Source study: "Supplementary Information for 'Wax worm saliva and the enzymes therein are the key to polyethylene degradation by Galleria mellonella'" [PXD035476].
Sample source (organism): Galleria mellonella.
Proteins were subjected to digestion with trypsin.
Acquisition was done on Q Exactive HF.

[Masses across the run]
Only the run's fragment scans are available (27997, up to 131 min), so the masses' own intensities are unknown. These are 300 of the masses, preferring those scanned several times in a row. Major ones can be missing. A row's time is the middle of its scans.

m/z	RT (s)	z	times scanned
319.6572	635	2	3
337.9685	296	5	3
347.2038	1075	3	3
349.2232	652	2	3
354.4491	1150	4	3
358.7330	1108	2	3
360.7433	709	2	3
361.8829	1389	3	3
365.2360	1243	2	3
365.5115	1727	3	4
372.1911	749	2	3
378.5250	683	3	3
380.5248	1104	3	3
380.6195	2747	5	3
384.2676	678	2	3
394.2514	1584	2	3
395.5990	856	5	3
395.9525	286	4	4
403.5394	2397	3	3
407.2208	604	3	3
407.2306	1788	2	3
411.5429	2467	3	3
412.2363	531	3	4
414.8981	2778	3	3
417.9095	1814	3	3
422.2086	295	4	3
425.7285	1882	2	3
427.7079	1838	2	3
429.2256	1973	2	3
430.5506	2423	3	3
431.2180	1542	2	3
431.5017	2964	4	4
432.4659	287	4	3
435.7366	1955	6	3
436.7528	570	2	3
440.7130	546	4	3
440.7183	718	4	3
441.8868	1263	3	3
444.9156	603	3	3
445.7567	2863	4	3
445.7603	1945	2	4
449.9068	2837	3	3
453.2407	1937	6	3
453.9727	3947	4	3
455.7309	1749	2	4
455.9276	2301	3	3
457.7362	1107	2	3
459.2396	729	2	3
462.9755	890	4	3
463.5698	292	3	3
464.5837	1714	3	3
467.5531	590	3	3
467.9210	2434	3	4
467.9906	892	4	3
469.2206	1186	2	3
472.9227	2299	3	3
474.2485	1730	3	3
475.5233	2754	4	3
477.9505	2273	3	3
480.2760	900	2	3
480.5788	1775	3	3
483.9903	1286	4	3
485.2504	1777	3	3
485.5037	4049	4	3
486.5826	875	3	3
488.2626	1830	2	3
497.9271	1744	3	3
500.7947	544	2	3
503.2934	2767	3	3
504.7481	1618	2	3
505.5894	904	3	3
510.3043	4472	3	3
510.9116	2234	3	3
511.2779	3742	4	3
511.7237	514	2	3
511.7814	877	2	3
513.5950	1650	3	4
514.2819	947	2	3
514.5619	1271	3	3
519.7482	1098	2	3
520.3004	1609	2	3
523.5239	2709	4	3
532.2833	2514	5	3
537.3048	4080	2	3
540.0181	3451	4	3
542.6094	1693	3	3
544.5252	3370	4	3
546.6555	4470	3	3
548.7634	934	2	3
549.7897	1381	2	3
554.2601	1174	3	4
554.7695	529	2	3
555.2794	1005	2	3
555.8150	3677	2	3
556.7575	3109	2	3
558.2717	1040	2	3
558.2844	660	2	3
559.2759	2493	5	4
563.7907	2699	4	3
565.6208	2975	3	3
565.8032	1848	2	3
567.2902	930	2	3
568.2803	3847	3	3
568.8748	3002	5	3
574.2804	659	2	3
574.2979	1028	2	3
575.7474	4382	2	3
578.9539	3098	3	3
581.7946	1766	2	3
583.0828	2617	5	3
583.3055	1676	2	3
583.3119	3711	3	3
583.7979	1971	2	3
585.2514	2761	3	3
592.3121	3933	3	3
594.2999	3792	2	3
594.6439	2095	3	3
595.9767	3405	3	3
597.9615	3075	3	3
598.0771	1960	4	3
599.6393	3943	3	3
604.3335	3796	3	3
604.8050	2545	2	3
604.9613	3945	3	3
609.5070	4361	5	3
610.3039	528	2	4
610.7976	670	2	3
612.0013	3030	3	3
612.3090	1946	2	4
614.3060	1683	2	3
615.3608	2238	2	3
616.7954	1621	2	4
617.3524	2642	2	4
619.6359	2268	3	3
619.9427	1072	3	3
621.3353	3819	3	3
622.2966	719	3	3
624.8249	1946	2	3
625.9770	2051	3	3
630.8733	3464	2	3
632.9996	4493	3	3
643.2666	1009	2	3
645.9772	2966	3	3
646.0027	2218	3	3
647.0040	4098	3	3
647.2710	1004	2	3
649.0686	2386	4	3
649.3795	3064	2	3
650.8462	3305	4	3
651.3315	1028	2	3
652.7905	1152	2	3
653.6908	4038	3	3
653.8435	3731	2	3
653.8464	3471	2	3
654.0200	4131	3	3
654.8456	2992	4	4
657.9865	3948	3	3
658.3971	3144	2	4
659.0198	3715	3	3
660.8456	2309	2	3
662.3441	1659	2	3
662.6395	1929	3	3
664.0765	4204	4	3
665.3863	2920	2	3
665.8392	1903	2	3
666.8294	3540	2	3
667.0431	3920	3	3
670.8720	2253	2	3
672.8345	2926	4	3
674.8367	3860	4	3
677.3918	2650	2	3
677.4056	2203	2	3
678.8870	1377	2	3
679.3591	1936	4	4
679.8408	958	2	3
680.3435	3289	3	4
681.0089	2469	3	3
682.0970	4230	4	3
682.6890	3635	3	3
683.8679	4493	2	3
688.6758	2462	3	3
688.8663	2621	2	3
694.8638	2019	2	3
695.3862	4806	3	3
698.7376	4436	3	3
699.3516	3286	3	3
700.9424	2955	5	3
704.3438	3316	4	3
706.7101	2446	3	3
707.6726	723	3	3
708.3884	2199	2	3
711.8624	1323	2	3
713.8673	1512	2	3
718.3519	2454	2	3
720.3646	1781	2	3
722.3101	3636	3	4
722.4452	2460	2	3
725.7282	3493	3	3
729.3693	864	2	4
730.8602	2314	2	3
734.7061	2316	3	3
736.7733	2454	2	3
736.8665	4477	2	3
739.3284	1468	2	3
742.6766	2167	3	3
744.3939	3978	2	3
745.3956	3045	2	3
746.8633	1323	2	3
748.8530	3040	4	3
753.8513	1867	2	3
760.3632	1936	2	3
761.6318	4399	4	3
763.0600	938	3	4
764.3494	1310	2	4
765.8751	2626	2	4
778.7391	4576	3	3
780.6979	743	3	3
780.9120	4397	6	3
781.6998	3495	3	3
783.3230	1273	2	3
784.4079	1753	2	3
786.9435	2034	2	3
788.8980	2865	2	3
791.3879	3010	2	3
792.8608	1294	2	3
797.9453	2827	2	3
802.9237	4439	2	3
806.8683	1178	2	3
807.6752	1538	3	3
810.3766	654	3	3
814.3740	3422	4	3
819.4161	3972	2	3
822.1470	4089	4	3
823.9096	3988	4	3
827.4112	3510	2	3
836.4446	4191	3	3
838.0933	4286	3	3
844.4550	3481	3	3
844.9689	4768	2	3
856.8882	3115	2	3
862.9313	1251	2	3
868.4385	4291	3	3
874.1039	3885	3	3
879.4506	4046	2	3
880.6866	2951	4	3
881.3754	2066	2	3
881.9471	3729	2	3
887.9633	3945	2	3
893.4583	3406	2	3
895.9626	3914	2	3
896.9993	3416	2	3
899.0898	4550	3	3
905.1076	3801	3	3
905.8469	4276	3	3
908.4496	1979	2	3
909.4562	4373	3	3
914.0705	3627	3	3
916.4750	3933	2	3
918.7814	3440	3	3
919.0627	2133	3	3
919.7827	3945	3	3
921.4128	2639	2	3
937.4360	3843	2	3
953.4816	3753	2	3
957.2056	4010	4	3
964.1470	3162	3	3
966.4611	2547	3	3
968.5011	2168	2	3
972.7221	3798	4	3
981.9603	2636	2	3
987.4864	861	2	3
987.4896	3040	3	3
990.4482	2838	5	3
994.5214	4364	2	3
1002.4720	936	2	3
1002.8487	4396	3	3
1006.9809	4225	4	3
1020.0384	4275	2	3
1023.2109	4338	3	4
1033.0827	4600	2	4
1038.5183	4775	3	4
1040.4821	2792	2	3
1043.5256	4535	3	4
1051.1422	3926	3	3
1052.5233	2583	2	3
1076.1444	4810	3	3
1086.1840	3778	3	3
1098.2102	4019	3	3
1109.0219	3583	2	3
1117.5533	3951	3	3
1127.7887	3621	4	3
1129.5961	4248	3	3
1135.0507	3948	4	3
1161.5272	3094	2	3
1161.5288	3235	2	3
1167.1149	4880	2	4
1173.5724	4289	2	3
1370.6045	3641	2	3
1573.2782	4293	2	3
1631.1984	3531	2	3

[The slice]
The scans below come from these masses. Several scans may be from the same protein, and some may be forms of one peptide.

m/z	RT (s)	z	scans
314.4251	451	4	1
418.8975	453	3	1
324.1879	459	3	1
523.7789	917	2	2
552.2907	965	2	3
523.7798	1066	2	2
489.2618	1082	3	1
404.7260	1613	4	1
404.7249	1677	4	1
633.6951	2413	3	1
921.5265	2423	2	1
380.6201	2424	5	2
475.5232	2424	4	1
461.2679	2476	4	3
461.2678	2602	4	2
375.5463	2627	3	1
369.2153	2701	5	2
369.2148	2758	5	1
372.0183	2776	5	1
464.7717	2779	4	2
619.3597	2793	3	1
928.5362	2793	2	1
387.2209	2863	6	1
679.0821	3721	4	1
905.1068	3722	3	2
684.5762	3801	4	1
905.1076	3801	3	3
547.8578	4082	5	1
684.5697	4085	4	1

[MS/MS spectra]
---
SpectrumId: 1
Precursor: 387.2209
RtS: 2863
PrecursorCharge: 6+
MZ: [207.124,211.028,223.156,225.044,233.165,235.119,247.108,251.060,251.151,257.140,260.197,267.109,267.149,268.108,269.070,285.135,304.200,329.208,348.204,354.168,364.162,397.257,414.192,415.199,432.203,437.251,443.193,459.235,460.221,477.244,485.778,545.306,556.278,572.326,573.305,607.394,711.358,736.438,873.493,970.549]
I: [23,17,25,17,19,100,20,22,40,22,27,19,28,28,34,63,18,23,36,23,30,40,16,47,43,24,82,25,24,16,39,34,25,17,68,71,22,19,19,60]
Fragment annotation: y2 260.197 | y5^2+ 304.200 | internal-PIH 348.204 | internal-PHE 364.162 | y3 397.257 | internal-FFH 432.203 | y7^2+ 437.251 | b3-H2O 459.235 | b3-NH3 460.221 | b3 477.244 | y8^2+ 485.778 | y9-H2O^2+ 545.306 | b4-H2O 572.326 | b4-NH3 573.305 | y5 607.394 | internal-PHEPIH 711.358 | y6 736.438 | y7 873.493 | y8 970.549
Best match: QYK[+57.0215]LLTLFFHPHEPIHIK
Confidence: 0.25
Other contenders: [+57.0215]-QYKLLTLFFHPHEPIHIK, 0.10; something unlisted, 0.65
The site of the modification is ambiguous.

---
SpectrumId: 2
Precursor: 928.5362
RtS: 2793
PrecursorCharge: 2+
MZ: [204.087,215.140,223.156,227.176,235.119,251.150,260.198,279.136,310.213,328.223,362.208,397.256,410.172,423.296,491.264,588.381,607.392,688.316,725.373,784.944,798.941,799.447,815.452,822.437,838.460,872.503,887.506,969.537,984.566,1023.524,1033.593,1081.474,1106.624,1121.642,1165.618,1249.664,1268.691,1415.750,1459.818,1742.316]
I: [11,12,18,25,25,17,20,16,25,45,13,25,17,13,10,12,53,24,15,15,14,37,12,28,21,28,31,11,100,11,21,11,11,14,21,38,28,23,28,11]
Fragment annotation: internal-LT 215.140 | internal-IH-CO 223.156 | b2 227.176 | internal-HP 235.119 | internal-IH 251.150 | y2 260.198 | b3-H2O 310.213 | b3 328.223 | internal-TLF 362.208 | y3 397.256 | b4-H2O 423.296 | internal-HE[+14.0157]PI 491.264 | b5 588.381 | y5 607.392 | internal-PHE[+14.0157]PIH 725.373 | b13^2+ 798.941 | y13^2+ 815.452 | b7 872.503 | y7 887.506 | y8 984.566 | b9 1106.624 | y9 1121.642 | b10 1249.664 | y10 1268.691 | y11 1415.750 | b12 1459.818
Best match: LLTLFFHPHE[+14.0157]PIHIK
Confidence: 0.90
Other contenders: none found

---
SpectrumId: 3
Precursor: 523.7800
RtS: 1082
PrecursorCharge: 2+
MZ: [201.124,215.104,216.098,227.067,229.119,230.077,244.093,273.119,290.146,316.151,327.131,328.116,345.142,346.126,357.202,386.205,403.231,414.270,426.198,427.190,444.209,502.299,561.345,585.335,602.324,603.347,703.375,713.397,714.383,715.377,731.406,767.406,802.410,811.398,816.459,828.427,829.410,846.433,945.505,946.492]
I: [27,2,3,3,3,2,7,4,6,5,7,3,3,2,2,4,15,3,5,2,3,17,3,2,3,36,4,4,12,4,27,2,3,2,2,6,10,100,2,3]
Fragment annotation: b2 201.124 | internal-VD 215.104 | internal-DQ-CO 216.098 | internal-LD 229.119 | internal-DQ 244.093 | y2-NH3 273.119 | y2 290.146 | b3 316.151 | internal-DQT-H2O 327.131 | internal-DQT 345.142 | y6-H2O^2+ 357.202 | y3-NH3 386.205 | y3 403.231 | b4-H2O 426.198 | b4 444.209 | y4 502.299 | y5-H2O 585.335 | y5 603.347 | y6-H2O 713.397 | y6-NH3 714.383 | y6 731.406 | y7-H2O 828.427 | y7-NH3 829.410 | y7 846.433 | y8 945.505
Best match: TVDQTVLDR
Confidence: 0.99
Other contenders: none found

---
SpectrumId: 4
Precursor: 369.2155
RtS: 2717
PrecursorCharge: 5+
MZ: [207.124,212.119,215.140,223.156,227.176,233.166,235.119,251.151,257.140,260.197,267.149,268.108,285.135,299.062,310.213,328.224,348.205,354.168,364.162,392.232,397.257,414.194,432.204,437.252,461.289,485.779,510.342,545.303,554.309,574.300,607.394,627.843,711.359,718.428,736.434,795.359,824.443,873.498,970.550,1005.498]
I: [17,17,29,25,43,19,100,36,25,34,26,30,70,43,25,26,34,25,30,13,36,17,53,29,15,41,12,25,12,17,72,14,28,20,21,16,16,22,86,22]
Relative to scan 2, the neutral mass is about 14.02 Da lighter. The peaks in common include that scan's b2, b3, y2, y3 and y5. Shifted by that mass: scan 2's y7 to 873.498, y8 to 970.550.
Fragment annotation: internal-HP-CO 207.124 | internal-LT 215.140 | internal-IH-CO 223.156 | b2 227.176 | internal-HP 235.119 | internal-IH 251.151 | internal-FH-CO 257.140 | y2 260.197 | internal-FH 285.135 | b3-H2O 310.213 | b3 328.224 | internal-PIH 348.205 | internal-PHE 364.162 | y3 397.257 | internal-FFH 432.204 | y7^2+ 437.252 | internal-PIHI 461.289 | y8^2+ 485.779 | y4 510.342 | y9-H2O^2+ 545.303 | y9^2+ 554.309 | internal-PHEPI 574.300 | y5 607.394 | y10^2+ 627.843 | internal-PHEPIH 711.359 | y6-H2O 718.428 | y6 736.434 | y7 873.498 | y8 970.550
Best match: LLTLFFHPHEPIHIK
Confidence: 0.99
Other contenders: none found

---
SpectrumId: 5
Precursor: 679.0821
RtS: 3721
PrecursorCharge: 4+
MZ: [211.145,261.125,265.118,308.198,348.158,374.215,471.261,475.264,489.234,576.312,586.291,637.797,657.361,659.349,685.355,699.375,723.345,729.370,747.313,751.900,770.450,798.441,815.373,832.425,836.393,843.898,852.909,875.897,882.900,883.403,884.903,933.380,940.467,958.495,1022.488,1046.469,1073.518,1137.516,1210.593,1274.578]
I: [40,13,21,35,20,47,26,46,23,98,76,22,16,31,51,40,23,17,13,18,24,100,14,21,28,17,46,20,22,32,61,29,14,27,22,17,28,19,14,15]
Fragment annotation: b2 211.145 | b3 308.198 | internal-PSY 348.158 | internal-PPIY 471.261 | internal-PIYD 489.234 | internal-PPIYD 586.291 | y11^2+ 637.797 | b6 699.375 | a7 770.450 | b7 798.441 | y15-H2O^2+ 875.897 | y15^2+ 884.903 | y10 1137.516 | y11 1274.578
Best match: IPPIYDVFPSYFHNGEIYDDSPK
Confidence: 0.55
Other contenders: IPPIYDVFPSYFHNGEIM[+15.9949]TTAQR with an M+1 precursor, 0.35
The evidence is split between these peptides.

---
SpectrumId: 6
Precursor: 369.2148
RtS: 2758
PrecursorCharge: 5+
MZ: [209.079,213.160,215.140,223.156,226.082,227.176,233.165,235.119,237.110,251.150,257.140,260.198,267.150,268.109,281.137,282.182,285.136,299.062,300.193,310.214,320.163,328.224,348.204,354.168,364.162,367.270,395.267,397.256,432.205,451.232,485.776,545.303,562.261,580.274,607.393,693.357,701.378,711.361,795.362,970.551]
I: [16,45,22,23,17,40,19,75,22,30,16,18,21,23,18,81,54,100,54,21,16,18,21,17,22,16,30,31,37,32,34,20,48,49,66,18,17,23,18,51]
The same precursor as scan 4. Recurring here: that scan's b2, b3, y2, y3, y5, y8 and y8^2+.
Fragment annotation: b2 227.176 | y2 260.198 | b3-H2O 310.214 | b3 328.224 | internal-PIH 348.204 | internal-PHE 364.162 | y3 397.256 | internal-FFH 432.205 | y8^2+ 485.776 | y9-H2O^2+ 545.303 | y5 607.393 | y11^2+ 701.378 | internal-PHEPIH 711.361 | y8 970.551
Best match: LLTLFFHPHEPIHIK
Confidence: 0.99
Other contenders: none found

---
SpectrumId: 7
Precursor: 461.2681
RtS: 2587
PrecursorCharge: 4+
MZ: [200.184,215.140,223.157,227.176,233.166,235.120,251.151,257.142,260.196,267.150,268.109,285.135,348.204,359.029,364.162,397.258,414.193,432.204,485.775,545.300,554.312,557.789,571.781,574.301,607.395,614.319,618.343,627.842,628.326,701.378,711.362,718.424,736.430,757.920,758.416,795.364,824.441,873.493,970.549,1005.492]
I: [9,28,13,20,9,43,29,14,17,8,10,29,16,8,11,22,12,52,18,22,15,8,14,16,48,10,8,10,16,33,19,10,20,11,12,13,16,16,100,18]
Same neutral mass as scan 4, at another charge, but 2 min earlier. Recurring here: that scan's y3, y5, y6, y7, y8, y8^2+, y9^2+ and y10^2+.
Fragment annotation: internal-LT 215.140 | internal-IH-CO 223.157 | b2 227.176 | internal-HP 235.120 | internal-IH 251.151 | internal-FH-CO 257.142 | y2 260.196 | internal-FH 285.135 | internal-PIH 348.204 | internal-PHE 364.162 | y3 397.258 | internal-FFH 432.204 | y8^2+ 485.775 | y9-H2O^2+ 545.300 | y9^2+ 554.312 | internal-PHEPI 574.301 | y5 607.395 | b10^2+ 618.343 | y10^2+ 627.842 | y11^2+ 701.378 | internal-PHEPIH 711.362 | y6-H2O 718.424 | y6 736.430 | y12^2+ 757.920 | y12^2+ 13C 758.416 | y7 873.493 | y8 970.549
Best match: LLTLFFHPHEPIHIK
Confidence: 0.99
Other contenders: none found

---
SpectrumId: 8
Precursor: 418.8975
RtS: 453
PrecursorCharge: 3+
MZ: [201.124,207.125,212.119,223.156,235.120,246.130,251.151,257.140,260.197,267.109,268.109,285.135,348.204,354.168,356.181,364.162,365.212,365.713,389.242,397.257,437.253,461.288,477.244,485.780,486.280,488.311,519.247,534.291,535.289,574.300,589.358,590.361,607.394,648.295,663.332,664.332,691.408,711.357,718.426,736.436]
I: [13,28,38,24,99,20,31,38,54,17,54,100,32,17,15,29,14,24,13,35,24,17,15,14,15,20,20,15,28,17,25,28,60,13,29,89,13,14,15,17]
Compared with scan 6, the neutral mass is about 587.37 Da lighter. The peaks in common include that scan's y2, y3, y5 and y8^2+.
Fragment annotation: a2 257.140 | y2 260.197 | b2 285.135 | internal-PIH 348.204 | internal-PHE 364.162 | y3 397.257 | y7^2+ 437.253 | internal-PIHI 461.288 | internal-HEPI 477.244 | y8^2+ 485.780 | y8^2+ 13C 486.280 | b4 519.247 | internal-PHEPI 574.300 | y5 607.394 | b5 648.295 | internal-PHEPIH 711.357 | y6-H2O 718.426 | y6 736.436
Best match: FHPHEPIHIK
Confidence: 0.99
Other contenders: none found

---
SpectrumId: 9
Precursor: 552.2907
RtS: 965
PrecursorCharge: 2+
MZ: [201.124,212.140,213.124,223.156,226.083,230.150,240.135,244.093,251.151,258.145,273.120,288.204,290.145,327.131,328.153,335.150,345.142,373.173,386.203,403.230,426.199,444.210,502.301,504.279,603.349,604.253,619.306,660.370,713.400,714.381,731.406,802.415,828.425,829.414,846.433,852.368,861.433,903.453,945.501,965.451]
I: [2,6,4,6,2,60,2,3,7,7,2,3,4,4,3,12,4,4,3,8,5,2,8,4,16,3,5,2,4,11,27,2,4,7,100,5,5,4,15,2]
Relative to scan 3, the neutral mass is about 57.02 Da heavier. Shared peaks include scan 3's y2, y3, y4, y5, y6, y7 and y8. Shifted by that mass: that scan's b2 to 258.145, b3 to 373.173.
Fragment annotation: internal-TV 201.124 | a2 230.150 | b2-H2O 240.135 | internal-DQ 244.093 | b2 258.145 | y2-NH3 273.120 | y2 290.145 | internal-DQT-H2O 327.131 | internal-DQT 345.142 | b3 373.173 | y3-NH3 386.203 | y3 403.230 | internal-VDQT 444.210 | y4 502.301 | y5 603.349 | y6-H2O 713.400 | y6-NH3 714.381 | y6 731.406 | y7-H2O 828.425 | y7-NH3 829.414 | y7 846.433 | y8 945.501
Best match: [+57.0215]-TVDQTVLDR
Confidence: 0.80
Other contenders: something unlisted, 0.20

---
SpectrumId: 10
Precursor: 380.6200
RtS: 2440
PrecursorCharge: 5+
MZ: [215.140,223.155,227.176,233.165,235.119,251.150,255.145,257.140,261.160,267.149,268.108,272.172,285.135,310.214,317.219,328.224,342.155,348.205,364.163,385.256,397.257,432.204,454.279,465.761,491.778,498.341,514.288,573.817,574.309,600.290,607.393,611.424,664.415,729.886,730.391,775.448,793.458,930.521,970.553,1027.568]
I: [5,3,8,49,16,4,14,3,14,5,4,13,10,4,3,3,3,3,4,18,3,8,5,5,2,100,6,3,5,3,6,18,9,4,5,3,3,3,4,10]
Fragment annotation: b2 227.176 | b3-H2O 310.214 | y2 317.219 | b3 328.224 | y3 454.279 | y7^2+ 465.761 | y8^2+ 514.288 | y9-H2O^2+ 573.817 | y9-NH3^2+ 574.309 | y5 664.415 | y11^2+ 729.886 | y11^2+ 13C 730.391 | y6-H2O 775.448 | y6 793.458 | y7 930.521 | y8 1027.568
Best match: LLTLFFHPHEPIHIK[+57.0215]
Confidence: 0.45
Other contenders: LLTLFFHPHEPIH[+57.0215]IK, 0.20; LLTLFFHPHE[+57.0215]PIHIK, 0.05; something unlisted, 0.30
The site of the modification is ambiguous.

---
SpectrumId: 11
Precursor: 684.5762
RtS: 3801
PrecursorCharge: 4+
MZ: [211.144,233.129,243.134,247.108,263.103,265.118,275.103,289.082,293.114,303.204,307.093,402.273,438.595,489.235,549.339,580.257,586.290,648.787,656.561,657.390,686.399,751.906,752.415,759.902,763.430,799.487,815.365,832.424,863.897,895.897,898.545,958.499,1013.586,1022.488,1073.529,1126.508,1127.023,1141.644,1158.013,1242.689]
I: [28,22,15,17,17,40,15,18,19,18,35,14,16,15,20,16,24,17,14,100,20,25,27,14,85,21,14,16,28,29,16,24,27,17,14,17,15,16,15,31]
Fragment annotation: b2 211.144 | y10^2+ 580.257 | y11^2+ 648.787 | y15^2+ 895.897 | y19^2+ 1158.013
Best match: IPPIYDVFPSYFHNGEIYDDSPK + a sodium ion in place of a proton (+21.982 Da) (site open)
Confidence: 0.35
Other contenders: something unlisted, 0.65

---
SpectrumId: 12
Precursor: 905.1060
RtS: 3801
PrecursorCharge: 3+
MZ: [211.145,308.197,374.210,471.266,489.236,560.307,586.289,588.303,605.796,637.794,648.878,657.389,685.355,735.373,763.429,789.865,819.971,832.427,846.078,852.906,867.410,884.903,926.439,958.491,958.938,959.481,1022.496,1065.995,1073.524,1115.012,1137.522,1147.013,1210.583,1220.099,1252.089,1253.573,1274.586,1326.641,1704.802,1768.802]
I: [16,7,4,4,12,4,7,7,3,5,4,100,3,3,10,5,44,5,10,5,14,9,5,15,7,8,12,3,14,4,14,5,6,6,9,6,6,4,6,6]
Fragment annotation: b2 211.145 | b3 308.197 | y11^2+ 637.794 | y22^3+ 867.410 | y15^2+ 884.903 | y10 1137.522 | y19^2+ 1147.013 | y21^2+ 1252.089 | y11 1274.586 | y15 1768.802
Best match: IPPIYDVFPSYFHNGEIYDDSPK
Confidence: 0.90
Other contenders: none found

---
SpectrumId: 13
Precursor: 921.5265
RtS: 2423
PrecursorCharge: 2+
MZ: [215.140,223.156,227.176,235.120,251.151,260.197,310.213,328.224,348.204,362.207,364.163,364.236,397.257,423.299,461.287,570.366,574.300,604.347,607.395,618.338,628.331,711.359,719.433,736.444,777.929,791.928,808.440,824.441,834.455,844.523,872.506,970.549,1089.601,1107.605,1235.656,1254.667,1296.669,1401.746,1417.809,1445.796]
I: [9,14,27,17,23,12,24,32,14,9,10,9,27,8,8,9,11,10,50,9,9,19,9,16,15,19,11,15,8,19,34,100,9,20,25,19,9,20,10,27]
Same neutral mass as scan 6, at another charge, but 6 min earlier. Recurring here: scan 6's b2, b3, y2, y3, y5 and y8.
Fragment annotation: internal-LT 215.140 | internal-IH-CO 223.156 | b2 227.176 | internal-HP 235.120 | internal-IH 251.151 | y2 260.197 | b3-H2O 310.213 | b3 328.224 | internal-PIH 348.204 | internal-TLF 362.207 | internal-PHE 364.163 | internal-IHI 364.236 | y3 397.257 | b4-H2O 423.299 | internal-PIHI 461.287 | b5-H2O 570.366 | internal-PHEPI 574.300 | y5 607.395 | b10^2+ 618.338 | internal-PHEPIH 711.359 | y6 736.444 | b13^2+ 791.928 | y13^2+ 808.440 | b7 872.506 | y8 970.549 | y9-H2O 1089.601 | y9 1107.605 | b10 1235.656 | y10 1254.667 | y11 1401.746 | a12 1417.809 | b12 1445.796
Best match: LLTLFFHPHEPIHIK
Confidence: 0.99
Other contenders: none found

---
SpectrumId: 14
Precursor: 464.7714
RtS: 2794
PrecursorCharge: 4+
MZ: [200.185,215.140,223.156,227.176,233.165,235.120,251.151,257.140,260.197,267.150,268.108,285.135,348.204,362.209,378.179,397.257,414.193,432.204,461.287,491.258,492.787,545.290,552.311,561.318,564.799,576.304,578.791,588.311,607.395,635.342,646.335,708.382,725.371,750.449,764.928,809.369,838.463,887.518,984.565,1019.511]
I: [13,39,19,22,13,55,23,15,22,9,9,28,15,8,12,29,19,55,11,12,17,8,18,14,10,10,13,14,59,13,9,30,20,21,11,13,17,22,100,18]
The same neutral mass as scan 2, in a different charge state and at about the same time. Recurring here: that scan's b2, y2, y3, y5, y7 and y8.
Fragment annotation: internal-LT 215.140 | internal-IH-CO 223.156 | b2 227.176 | internal-HP 235.120 | internal-IH 251.151 | internal-FH-CO 257.140 | y2 260.197 | internal-FH 285.135 | internal-PIH 348.204 | internal-TLF 362.209 | internal-PHE[+14.0157] 378.179 | y3 397.257 | internal-FFH 432.204 | internal-PIHI 461.287 | y8^2+ 492.787 | internal-LFFH 545.290 | y9-H2O^2+ 552.311 | y9^2+ 561.318 | y5 607.395 | y11^2+ 708.382 | internal-PHE[+14.0157]PIH 725.371 | y6 750.449 | y12^2+ 764.928 | y7 887.518 | y8 984.565
Best match: LLTLFFHPHE[+14.0157]PIHIK
Confidence: 0.90
Other contenders: none found

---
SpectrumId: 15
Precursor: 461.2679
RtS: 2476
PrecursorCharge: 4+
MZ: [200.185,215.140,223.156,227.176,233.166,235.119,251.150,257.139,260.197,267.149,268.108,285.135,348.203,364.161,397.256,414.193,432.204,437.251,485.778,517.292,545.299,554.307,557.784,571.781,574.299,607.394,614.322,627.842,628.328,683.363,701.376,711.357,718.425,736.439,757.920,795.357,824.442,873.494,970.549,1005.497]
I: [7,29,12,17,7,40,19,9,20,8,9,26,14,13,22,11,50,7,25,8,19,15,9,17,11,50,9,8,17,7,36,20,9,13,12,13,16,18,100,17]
The same precursor as scan 7, but 2 min earlier. Shared peaks include scan 7's y6, y7, y8, y8^2+, y9^2+, y10^2+, y11^2+ and y12^2+.
Fragment annotation: internal-LT 215.140 | internal-IH-CO 223.156 | b2 227.176 | internal-HP 235.119 | internal-IH 251.150 | internal-FH-CO 257.139 | y2 260.197 | internal-FH 285.135 | internal-PIH 348.203 | internal-PHE 364.161 | y3 397.256 | internal-FFH 432.204 | y7^2+ 437.251 | y8^2+ 485.778 | y9-H2O^2+ 545.299 | y9^2+ 554.307 | internal-PHEPI 574.299 | y5 607.394 | y10^2+ 627.842 | y11^2+ 701.376 | internal-PHEPIH 711.357 | y6-H2O 718.425 | y6 736.439 | y12^2+ 757.920 | y7 873.494 | y8 970.549
Best match: LLTLFFHPHEPIHIK
Confidence: 0.99
Other contenders: none found

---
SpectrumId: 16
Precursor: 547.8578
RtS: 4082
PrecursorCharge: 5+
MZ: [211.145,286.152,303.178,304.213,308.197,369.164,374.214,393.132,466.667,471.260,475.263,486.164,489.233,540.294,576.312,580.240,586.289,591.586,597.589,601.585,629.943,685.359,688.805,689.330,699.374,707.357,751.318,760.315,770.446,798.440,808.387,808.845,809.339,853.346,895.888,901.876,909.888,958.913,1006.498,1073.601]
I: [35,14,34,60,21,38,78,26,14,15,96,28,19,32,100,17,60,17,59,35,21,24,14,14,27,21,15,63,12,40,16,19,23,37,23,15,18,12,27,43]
Fragment annotation: b2 211.145 | b3 308.197 | y10^2+ 580.240 | y15^3+ 597.589 | b6 699.374 | a7 770.446 | b7 798.440 | y15^2+ 895.888 | b17^2+ 1006.498
Best match: IPPIYDVFPSYFHNGEIYDDSPK, carrying a sodium ion in place of a proton (+21.982 Da) at an undetermined site
Confidence: 0.35
Other contenders: something unlisted, 0.65

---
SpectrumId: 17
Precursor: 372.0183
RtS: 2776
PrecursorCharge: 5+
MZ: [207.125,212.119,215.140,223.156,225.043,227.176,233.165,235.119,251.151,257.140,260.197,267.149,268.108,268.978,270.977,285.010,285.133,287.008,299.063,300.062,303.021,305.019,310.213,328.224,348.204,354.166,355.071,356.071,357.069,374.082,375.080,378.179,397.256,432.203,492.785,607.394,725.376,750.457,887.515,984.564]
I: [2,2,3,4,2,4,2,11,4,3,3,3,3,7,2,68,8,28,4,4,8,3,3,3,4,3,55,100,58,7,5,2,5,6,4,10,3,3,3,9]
Fragment annotation: b2 227.176 | y2 260.197 | b3-H2O 310.213 | b3 328.224 | y3 397.256 | y8^2+ 492.785 | y5 607.394 | y6 750.457 | y7 887.515 | y8 984.564
Best match: LLTLFFHPHE[+14.0157]PIHIK
Confidence: 0.40
Other contenders: something unlisted, 0.60

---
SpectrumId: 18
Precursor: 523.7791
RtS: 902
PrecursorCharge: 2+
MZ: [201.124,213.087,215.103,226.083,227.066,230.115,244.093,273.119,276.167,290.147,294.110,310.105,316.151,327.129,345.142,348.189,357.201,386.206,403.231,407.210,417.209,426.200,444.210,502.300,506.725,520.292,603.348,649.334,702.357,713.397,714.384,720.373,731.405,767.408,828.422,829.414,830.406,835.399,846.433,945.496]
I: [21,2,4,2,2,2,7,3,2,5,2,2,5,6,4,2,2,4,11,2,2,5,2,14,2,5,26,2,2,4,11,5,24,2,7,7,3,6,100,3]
The same precursor as scan 3, but 3 min earlier. Shared peaks include scan 3's b4, y2, y3, y4, y5, y6, y7 and y8.
Fragment annotation: b2 201.124 | internal-VD 215.103 | internal-QT 230.115 | internal-DQ 244.093 | y2-NH3 273.119 | y2 290.147 | b3 316.151 | internal-DQT-H2O 327.129 | internal-DQT 345.142 | y6-H2O^2+ 357.201 | y3-NH3 386.206 | y3 403.231 | b4-H2O 426.200 | b4 444.210 | y4 502.300 | y5 603.348 | y6-H2O 713.397 | y6-NH3 714.384 | y6 731.405 | y7-H2O 828.422 | y7-NH3 829.414 | y7 846.433 | y8 945.496
Best match: TVDQTVLDR
Confidence: 0.99
Other contenders: none found

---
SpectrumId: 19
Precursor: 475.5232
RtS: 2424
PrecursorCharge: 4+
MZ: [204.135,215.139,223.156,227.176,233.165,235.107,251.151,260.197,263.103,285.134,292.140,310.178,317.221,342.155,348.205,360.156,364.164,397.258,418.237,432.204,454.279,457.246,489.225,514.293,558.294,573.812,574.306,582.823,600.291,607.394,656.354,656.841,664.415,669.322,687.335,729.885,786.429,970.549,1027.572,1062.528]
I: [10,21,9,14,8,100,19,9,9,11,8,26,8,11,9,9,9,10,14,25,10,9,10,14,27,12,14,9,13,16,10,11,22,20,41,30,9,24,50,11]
Fragment annotation: y1 204.135 | b2 227.176 | y2 317.221 | internal-PIH 348.205 | internal-PHE 364.164 | internal-FFH 432.204 | y3 454.279 | y7-NH3^2+ 457.246 | y8^2+ 514.293 | y9-H2O^2+ 573.812 | y9-NH3^2+ 574.306 | y9^2+ 582.823 | y10^2+ 656.354 | y5 664.415 | y11^2+ 729.885 | y12^2+ 786.429 | y8 1027.572
Best match: LLTLFFHPHEPIHIK[+57.0215]
Confidence: 0.20
Other contenders: LLTLFFHPHEPIH[+57.0215]IK, 0.20; LLTLFFHPH[+57.0215]EPIHIK, 0.20; LLTLFFHPHE[+57.0215]PIHIK, 0.10; something unlisted, 0.30
The site of the modification is ambiguous.

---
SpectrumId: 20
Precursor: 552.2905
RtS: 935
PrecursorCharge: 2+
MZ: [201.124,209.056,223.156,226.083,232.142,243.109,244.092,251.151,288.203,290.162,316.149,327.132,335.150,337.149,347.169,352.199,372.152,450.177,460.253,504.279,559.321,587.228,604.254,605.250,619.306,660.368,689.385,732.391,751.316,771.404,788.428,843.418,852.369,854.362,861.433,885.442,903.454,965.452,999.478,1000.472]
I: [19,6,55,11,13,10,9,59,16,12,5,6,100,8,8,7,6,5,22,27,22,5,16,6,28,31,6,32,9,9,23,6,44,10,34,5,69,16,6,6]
Fragment annotation: b2 201.124 | b3 316.149 | y2 347.169 | y3 460.253 | y4 559.321 | y5 660.368 | y6-NH3 771.404 | y6 788.428 | y7-H2O 885.442 | y7 903.454
Best match: TVDQTVLD[+57.0215]R
Confidence: 0.45
Other contenders: something unlisted, 0.55

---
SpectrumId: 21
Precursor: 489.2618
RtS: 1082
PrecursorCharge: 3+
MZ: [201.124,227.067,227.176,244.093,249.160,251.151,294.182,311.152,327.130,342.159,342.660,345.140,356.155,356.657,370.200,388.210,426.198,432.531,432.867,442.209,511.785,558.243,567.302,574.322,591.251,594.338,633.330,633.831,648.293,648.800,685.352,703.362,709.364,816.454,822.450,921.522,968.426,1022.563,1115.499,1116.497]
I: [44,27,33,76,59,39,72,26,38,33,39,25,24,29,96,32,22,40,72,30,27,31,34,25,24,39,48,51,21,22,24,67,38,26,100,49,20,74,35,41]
Against scan 3, this peptide measures about 419.22 Da heavier. Recurring here: that scan's b2. Moved by the same mass: that scan's y2 to 709.364 (y5 here), y3 to 822.450 (y6 here), y4 to 921.522 (y7 here), y5 to 1022.563 (y8 here).
Fragment annotation: b2 201.124 | internal-DQT-H2O 327.130 | internal-DQT 345.140 | b4-H2O 426.198 | y8^2+ 511.785 | y9-NH3^2+ 567.302 | y4 594.338 | y10^2+ 633.330 | y10^2+ 13C 633.831 | y5 709.364 | y6 822.450 | y7 921.522 | y8 1022.563
Best match: TVDQTVLDRQYK
Confidence: 0.99
Other contenders: none found

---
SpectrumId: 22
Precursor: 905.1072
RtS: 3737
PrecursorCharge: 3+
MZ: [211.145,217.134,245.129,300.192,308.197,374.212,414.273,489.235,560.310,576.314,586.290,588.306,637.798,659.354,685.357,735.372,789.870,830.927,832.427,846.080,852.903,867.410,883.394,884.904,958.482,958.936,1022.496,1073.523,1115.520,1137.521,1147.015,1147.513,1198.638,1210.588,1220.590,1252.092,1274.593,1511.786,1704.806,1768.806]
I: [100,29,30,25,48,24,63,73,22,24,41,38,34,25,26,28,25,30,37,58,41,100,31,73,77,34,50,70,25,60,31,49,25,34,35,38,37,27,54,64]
Same precursor as scan 12. Shared peaks include scan 12's y10, y11, y11^2+, y15, y15^2+, y19^2+, y21^2+ and y22^3+.
Fragment annotation: b2 211.145 | b3 308.197 | internal-PIY 374.212 | internal-PPIYD 586.290 | internal-PIYDV 588.306 | y11^2+ 637.798 | y22^3+ 867.410 | y15^2+ 884.904 | y10 1137.521 | y19^2+ 1147.015 | y19^2+ 13C 1147.513 | y21^2+ 1252.092 | y11 1274.593 | y15 1768.806
Best match: IPPIYDVFPSYFHNGEIYDDSPK
Confidence: 0.90
Other contenders: none found

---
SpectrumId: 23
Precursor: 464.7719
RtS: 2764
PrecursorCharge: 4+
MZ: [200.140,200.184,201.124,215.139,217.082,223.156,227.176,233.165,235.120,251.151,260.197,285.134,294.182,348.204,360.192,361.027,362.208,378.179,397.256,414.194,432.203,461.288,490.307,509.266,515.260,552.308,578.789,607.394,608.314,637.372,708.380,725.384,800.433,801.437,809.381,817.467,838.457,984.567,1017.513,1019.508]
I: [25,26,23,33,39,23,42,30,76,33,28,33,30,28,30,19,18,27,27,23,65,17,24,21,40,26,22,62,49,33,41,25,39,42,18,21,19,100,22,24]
Fragment annotation: b2 227.176 | y2 260.197 | internal-PIH 348.204 | internal-TLF 362.208 | internal-PHE[+14.0157] 378.179 | y3 397.256 | internal-FFH 432.203 | internal-PIHI 461.288 | y9-H2O^2+ 552.308 | y5 607.394 | y11^2+ 708.380 | y8 984.567
Best match: LLTLFFHPHE[+14.0157]PIHIK
Confidence: 0.40
Other contenders: something unlisted, 0.60

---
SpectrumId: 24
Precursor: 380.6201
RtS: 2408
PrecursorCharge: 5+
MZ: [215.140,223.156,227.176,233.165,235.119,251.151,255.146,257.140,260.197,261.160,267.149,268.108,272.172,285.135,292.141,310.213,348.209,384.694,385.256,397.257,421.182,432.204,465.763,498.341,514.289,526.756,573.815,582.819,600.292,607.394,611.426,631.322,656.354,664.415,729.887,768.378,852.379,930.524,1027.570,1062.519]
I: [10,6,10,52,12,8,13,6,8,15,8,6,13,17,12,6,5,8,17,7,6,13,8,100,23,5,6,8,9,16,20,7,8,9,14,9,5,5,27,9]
Fragment annotation: b2 227.176 | y2 260.197 | b3-H2O 310.213 | y3 397.257 | internal-PH[+57.0215]E 421.182 | internal-FFH 432.204 | y7^2+ 465.763 | y8^2+ 514.289 | y9-H2O^2+ 573.815 | y9^2+ 582.819 | y5 607.394 | internal-PH[+57.0215]EPI 631.322 | y10^2+ 656.354 | y11^2+ 729.887 | internal-PH[+57.0215]EPIH 768.378 | y7 930.524 | y8 1027.570
Best match: LLTLFFHPH[+57.0215]EPIHIK
Confidence: 0.45
Other contenders: LLTLFFHPHE[+57.0215]PIHIK, 0.30; something unlisted, 0.25
The site of the modification is ambiguous.

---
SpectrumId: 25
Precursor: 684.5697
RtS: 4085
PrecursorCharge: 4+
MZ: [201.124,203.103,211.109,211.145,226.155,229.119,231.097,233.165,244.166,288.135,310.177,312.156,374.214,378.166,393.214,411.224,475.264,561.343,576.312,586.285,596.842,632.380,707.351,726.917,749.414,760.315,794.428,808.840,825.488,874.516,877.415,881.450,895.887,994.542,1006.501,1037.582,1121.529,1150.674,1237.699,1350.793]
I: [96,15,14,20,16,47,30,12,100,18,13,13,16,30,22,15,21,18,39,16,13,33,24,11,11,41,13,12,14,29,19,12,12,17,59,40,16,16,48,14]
Fragment annotation: nothing assigned
Best match: no peptide assigned

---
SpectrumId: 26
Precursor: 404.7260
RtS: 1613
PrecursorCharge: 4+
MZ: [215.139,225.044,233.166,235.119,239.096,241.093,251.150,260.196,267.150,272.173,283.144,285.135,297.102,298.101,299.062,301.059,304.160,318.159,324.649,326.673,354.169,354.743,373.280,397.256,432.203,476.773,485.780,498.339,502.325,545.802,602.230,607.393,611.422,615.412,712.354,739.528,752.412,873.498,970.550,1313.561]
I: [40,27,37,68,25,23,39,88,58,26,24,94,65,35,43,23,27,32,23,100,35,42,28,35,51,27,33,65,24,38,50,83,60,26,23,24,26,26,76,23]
Relative to scan 6, the neutral mass is about 226.16 Da lighter. Shared peaks include that scan's y2, y3, y5, y8 and y8^2+.
Fragment annotation: b2 215.139 | y2 260.196 | y3 397.256 | internal-FFH 432.203 | y8-H2O^2+ 476.773 | y8^2+ 485.780 | y5 607.393 | y7 873.498 | y8 970.550
Best match: TLFFHPHEPIHIK
Confidence: 0.99
Other contenders: none found

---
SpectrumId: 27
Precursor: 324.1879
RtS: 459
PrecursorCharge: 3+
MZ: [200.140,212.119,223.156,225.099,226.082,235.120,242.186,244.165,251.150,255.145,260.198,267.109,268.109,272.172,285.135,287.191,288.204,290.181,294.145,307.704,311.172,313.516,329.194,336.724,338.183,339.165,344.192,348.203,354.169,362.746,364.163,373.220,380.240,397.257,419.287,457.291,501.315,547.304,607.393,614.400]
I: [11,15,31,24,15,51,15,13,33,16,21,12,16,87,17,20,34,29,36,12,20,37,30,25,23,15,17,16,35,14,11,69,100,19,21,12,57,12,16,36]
Fragment annotation: b2 235.120 | y2-H2O 242.186 | y2 260.198 | b3 364.163 | y3 397.257 | y5 607.393
Best match: PHEPIHIK
Confidence: 0.45
Other contenders: something unlisted, 0.55

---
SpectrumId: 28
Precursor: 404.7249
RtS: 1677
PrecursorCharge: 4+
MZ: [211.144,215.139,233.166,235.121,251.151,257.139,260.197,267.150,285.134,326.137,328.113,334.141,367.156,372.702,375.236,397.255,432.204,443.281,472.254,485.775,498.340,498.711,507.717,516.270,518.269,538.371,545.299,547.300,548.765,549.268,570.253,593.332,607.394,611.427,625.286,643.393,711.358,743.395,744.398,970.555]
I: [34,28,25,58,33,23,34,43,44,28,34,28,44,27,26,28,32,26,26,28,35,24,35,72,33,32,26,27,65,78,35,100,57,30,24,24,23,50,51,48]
The same precursor as scan 26. The peaks in common include that scan's b2, y2, y3, y5, y8 and y8^2+.
Fragment annotation: b2 215.139 | y2 260.197 | y3 397.255 | y8^2+ 485.775 | y9-H2O^2+ 545.299 | y5 607.394 | b6 743.395 | y8 970.555
Best match: TLFFHPHEPIHIK
Confidence: 0.99
Other contenders: none found

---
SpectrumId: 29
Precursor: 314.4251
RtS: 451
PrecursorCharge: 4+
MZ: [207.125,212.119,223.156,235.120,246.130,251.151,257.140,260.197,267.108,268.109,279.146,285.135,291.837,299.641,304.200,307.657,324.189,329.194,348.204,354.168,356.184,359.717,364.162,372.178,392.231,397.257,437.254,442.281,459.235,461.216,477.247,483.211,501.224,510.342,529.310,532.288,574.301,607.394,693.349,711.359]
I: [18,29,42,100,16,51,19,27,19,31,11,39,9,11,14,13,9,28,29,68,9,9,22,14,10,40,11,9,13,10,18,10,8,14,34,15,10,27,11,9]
The same neutral mass as scan 8, in a different charge state and at about the same time. The peaks in common include scan 8's b2, y2, y3, y5 and y7^2+.
Fragment annotation: a2 257.140 | y2 260.197 | b2 285.135 | y7^3+ 291.837 | y5^2+ 304.200 | y8^3+ 324.189 | internal-PIH 348.204 | y6-H2O^2+ 359.717 | internal-PHE 364.162 | internal-HPH 372.178 | y3 397.257 | y7^2+ 437.254 | internal-PHEP 461.216 | internal-HEPI 477.247 | internal-HPHE 501.224 | y4 510.342 | internal-PHEPI 574.301 | y5 607.394 | internal-PHEPIH 711.359
Best match: FHPHEPIHIK
Confidence: 0.99
Other contenders: none found

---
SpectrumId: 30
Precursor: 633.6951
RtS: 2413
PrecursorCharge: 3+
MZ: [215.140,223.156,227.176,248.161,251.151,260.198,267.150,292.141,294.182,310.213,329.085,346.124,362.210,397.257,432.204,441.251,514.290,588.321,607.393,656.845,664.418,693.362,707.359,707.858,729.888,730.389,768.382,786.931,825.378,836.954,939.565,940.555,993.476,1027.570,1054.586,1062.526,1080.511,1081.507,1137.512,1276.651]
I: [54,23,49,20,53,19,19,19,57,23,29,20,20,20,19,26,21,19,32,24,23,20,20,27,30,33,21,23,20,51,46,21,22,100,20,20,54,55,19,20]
Fragment annotation: b2 227.176 | y2 260.198 | b3-H2O 310.213 | internal-TLF 362.210 | y3 397.257 | internal-FFH 432.204 | y8^2+ 514.290 | y5 607.393 | y11^2+ 729.888 | y11^2+ 13C 730.389 | internal-PH[+57.0215]EPIH 768.382 | y13^2+ 836.954 | y8 1027.570
Best match: LLTLFFHPH[+57.0215]EPIHIK
Confidence: 0.20
Other contenders: LLTLFFHPHE[+57.0215]PIHIK, 0.15; something unlisted, 0.65
The site of the modification is ambiguous.

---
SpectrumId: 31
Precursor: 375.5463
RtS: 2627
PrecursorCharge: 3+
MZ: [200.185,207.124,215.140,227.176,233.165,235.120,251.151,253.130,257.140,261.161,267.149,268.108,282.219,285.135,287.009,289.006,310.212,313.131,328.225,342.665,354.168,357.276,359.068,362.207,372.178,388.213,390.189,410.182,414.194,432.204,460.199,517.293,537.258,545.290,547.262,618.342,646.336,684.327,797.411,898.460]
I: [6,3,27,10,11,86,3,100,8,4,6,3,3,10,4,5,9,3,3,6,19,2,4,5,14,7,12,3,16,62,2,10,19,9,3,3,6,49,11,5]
Relative to scan 6, this peptide measures about 717.42 Da lighter. Shared peaks include scan 6's b2 and b3. Shifted by that mass, divided by the ion's charge: that scan's y8 to 253.130 (y2 here), y11^2+ to 342.665 (y5^2+ here).
Fragment annotation: b2 227.176 | y2-H2O 235.120 | y2 253.130 | b3-H2O 310.212 | b3 328.225 | y5^2+ 342.665 | internal-TLF 362.207 | y3-H2O 372.178 | y3 390.189 | internal-FFH 432.204 | y4 537.258 | internal-LFFH 545.290 | y5 684.327 | y6 797.411 | y7 898.460
Best match: LLTLFFHPH
Confidence: 0.99
Other contenders: none found

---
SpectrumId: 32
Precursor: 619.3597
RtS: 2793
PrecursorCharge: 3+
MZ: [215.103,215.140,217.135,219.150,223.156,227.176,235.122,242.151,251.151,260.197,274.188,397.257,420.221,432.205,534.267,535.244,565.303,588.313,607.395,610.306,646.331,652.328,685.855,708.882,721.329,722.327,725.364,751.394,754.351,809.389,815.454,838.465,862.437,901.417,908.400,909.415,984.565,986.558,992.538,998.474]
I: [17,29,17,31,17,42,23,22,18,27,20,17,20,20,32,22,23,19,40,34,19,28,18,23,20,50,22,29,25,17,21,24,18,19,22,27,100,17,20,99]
Fragment annotation: b2 227.176 | y2 260.197 | y3 397.257 | internal-FFH 432.205 | internal-PHE[+14.0157]PI 588.313 | y5 607.395 | y13^2+ 815.454 | y8 984.565
Best match: LLTLFFHPHE[+14.0157]PIHIK
Confidence: 0.40
Other contenders: something unlisted, 0.60

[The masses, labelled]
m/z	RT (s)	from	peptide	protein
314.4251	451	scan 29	FHPHEPIHIK	Acidic juvenile hormone-suppressible protein 1 (A0ABM3N002)
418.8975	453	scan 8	FHPHEPIHIK	Acidic juvenile hormone-suppressible protein 1 (A0ABM3N002)
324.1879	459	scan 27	PHEPIHIK (only a guess)	Acidic juvenile hormone-suppressible protein 1 (A0ABM3N002), if the peptide is right
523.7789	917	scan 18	TVDQTVLDR	Acidic juvenile hormone-suppressible protein 1 (A0ABM3N002)
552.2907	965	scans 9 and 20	[+57.0215]-TVDQTVLDR (uncertain)	Acidic juvenile hormone-suppressible protein 1 (A0ABM3N002), if the peptide is right
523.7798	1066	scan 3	TVDQTVLDR	Acidic juvenile hormone-suppressible protein 1 (A0ABM3N002)
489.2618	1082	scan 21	TVDQTVLDRQYK	Acidic juvenile hormone-suppressible protein 1 (A0ABM3N002)
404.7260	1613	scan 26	TLFFHPHEPIHIK	Acidic juvenile hormone-suppressible protein 1 (A0ABM3N002)
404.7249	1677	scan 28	TLFFHPHEPIHIK	Acidic juvenile hormone-suppressible protein 1 (A0ABM3N002)
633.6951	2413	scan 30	LLTLFFHPH[+57.0215]EPIHIK (only a guess)	Acidic juvenile hormone-suppressible protein 1 (A0ABM3N002), if the peptide is right
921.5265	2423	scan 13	LLTLFFHPHEPIHIK	Acidic juvenile hormone-suppressible protein 1 (A0ABM3N002)
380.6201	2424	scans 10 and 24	LLTLFFHPH[+57.0215]EPIHIK (only a guess)	Acidic juvenile hormone-suppressible protein 1 (A0ABM3N002), if the peptide is right
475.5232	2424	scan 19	LLTLFFHPHEPIHIK[+57.0215] (only a guess)	Acidic juvenile hormone-suppressible protein 1 (A0ABM3N002), if the peptide is right
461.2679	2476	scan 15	LLTLFFHPHEPIHIK	Acidic juvenile hormone-suppressible protein 1 (A0ABM3N002)
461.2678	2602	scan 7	LLTLFFHPHEPIHIK	Acidic juvenile hormone-suppressible protein 1 (A0ABM3N002)
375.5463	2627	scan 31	LLTLFFHPH	Acidic juvenile hormone-suppressible protein 1 (A0ABM3N002)
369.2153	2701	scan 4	LLTLFFHPHEPIHIK	Acidic juvenile hormone-suppressible protein 1 (A0ABM3N002)
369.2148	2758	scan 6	LLTLFFHPHEPIHIK	Acidic juvenile hormone-suppressible protein 1 (A0ABM3N002)
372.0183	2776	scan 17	LLTLFFHPHE[+14.0157]PIHIK (only a guess)	Acidic juvenile hormone-suppressible protein 1 (A0ABM3N002), if the peptide is right
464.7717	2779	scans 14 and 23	LLTLFFHPHE[+14.0157]PIHIK	Acidic juvenile hormone-suppressible protein 1 (A0ABM3N002)
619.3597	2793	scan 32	LLTLFFHPHE[+14.0157]PIHIK (only a guess)	Acidic juvenile hormone-suppressible protein 1 (A0ABM3N002), if the peptide is right
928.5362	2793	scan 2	LLTLFFHPHE[+14.0157]PIHIK	Acidic juvenile hormone-suppressible protein 1 (A0ABM3N002)
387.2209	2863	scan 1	QYK[+57.0215]LLTLFFHPHEPIHIK (only a guess)	Acidic juvenile hormone-suppressible protein 1 (A0ABM3N002), if the peptide is right
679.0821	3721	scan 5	IPPIYDVFPSYFHNGEIYDDSPK (uncertain)	a variant or close relative of Acidic juvenile hormone-suppressible protein 1 (A0ABM3N002), if the peptide is right
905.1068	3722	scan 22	IPPIYDVFPSYFHNGEIYDDSPK	a variant or close relative of Acidic juvenile hormone-suppressible protein 1 (A0ABM3N002)
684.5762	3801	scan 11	IPPIYDVFPSYFHNGEIYDDSPK plus a sodium ion in place of a proton (+21.982 Da), site not determined (only a guess)	a variant or close relative of Acidic juvenile hormone-suppressible protein 1 (A0ABM3N002), if the peptide is right
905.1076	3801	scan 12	IPPIYDVFPSYFHNGEIYDDSPK	a variant or close relative of Acidic juvenile hormone-suppressible protein 1 (A0ABM3N002)
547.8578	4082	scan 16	IPPIYDVFPSYFHNGEIYDDSPK and a sodium ion in place of a proton (+21.982 Da), position not fixed by the fragments (only a guess)	a variant or close relative of Acidic juvenile hormone-suppressible protein 1 (A0ABM3N002), if the peptide is right
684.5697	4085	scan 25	unknown	-

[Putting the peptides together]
- Scans 2, 3, 4, 6, 7, 8, 12, 13, 14, 15, 18, 21, 22, 26, 28, 29 and 31: 7 peptides of Acidic juvenile hormone-suppressible protein 1 (LOC113516266, A0ABM3N002) or of its close relatives. Scans 1, 5, 9, 10, 11, 16, 17, 19, 20, 23, 24, 27, 30 and 32 may belong here too.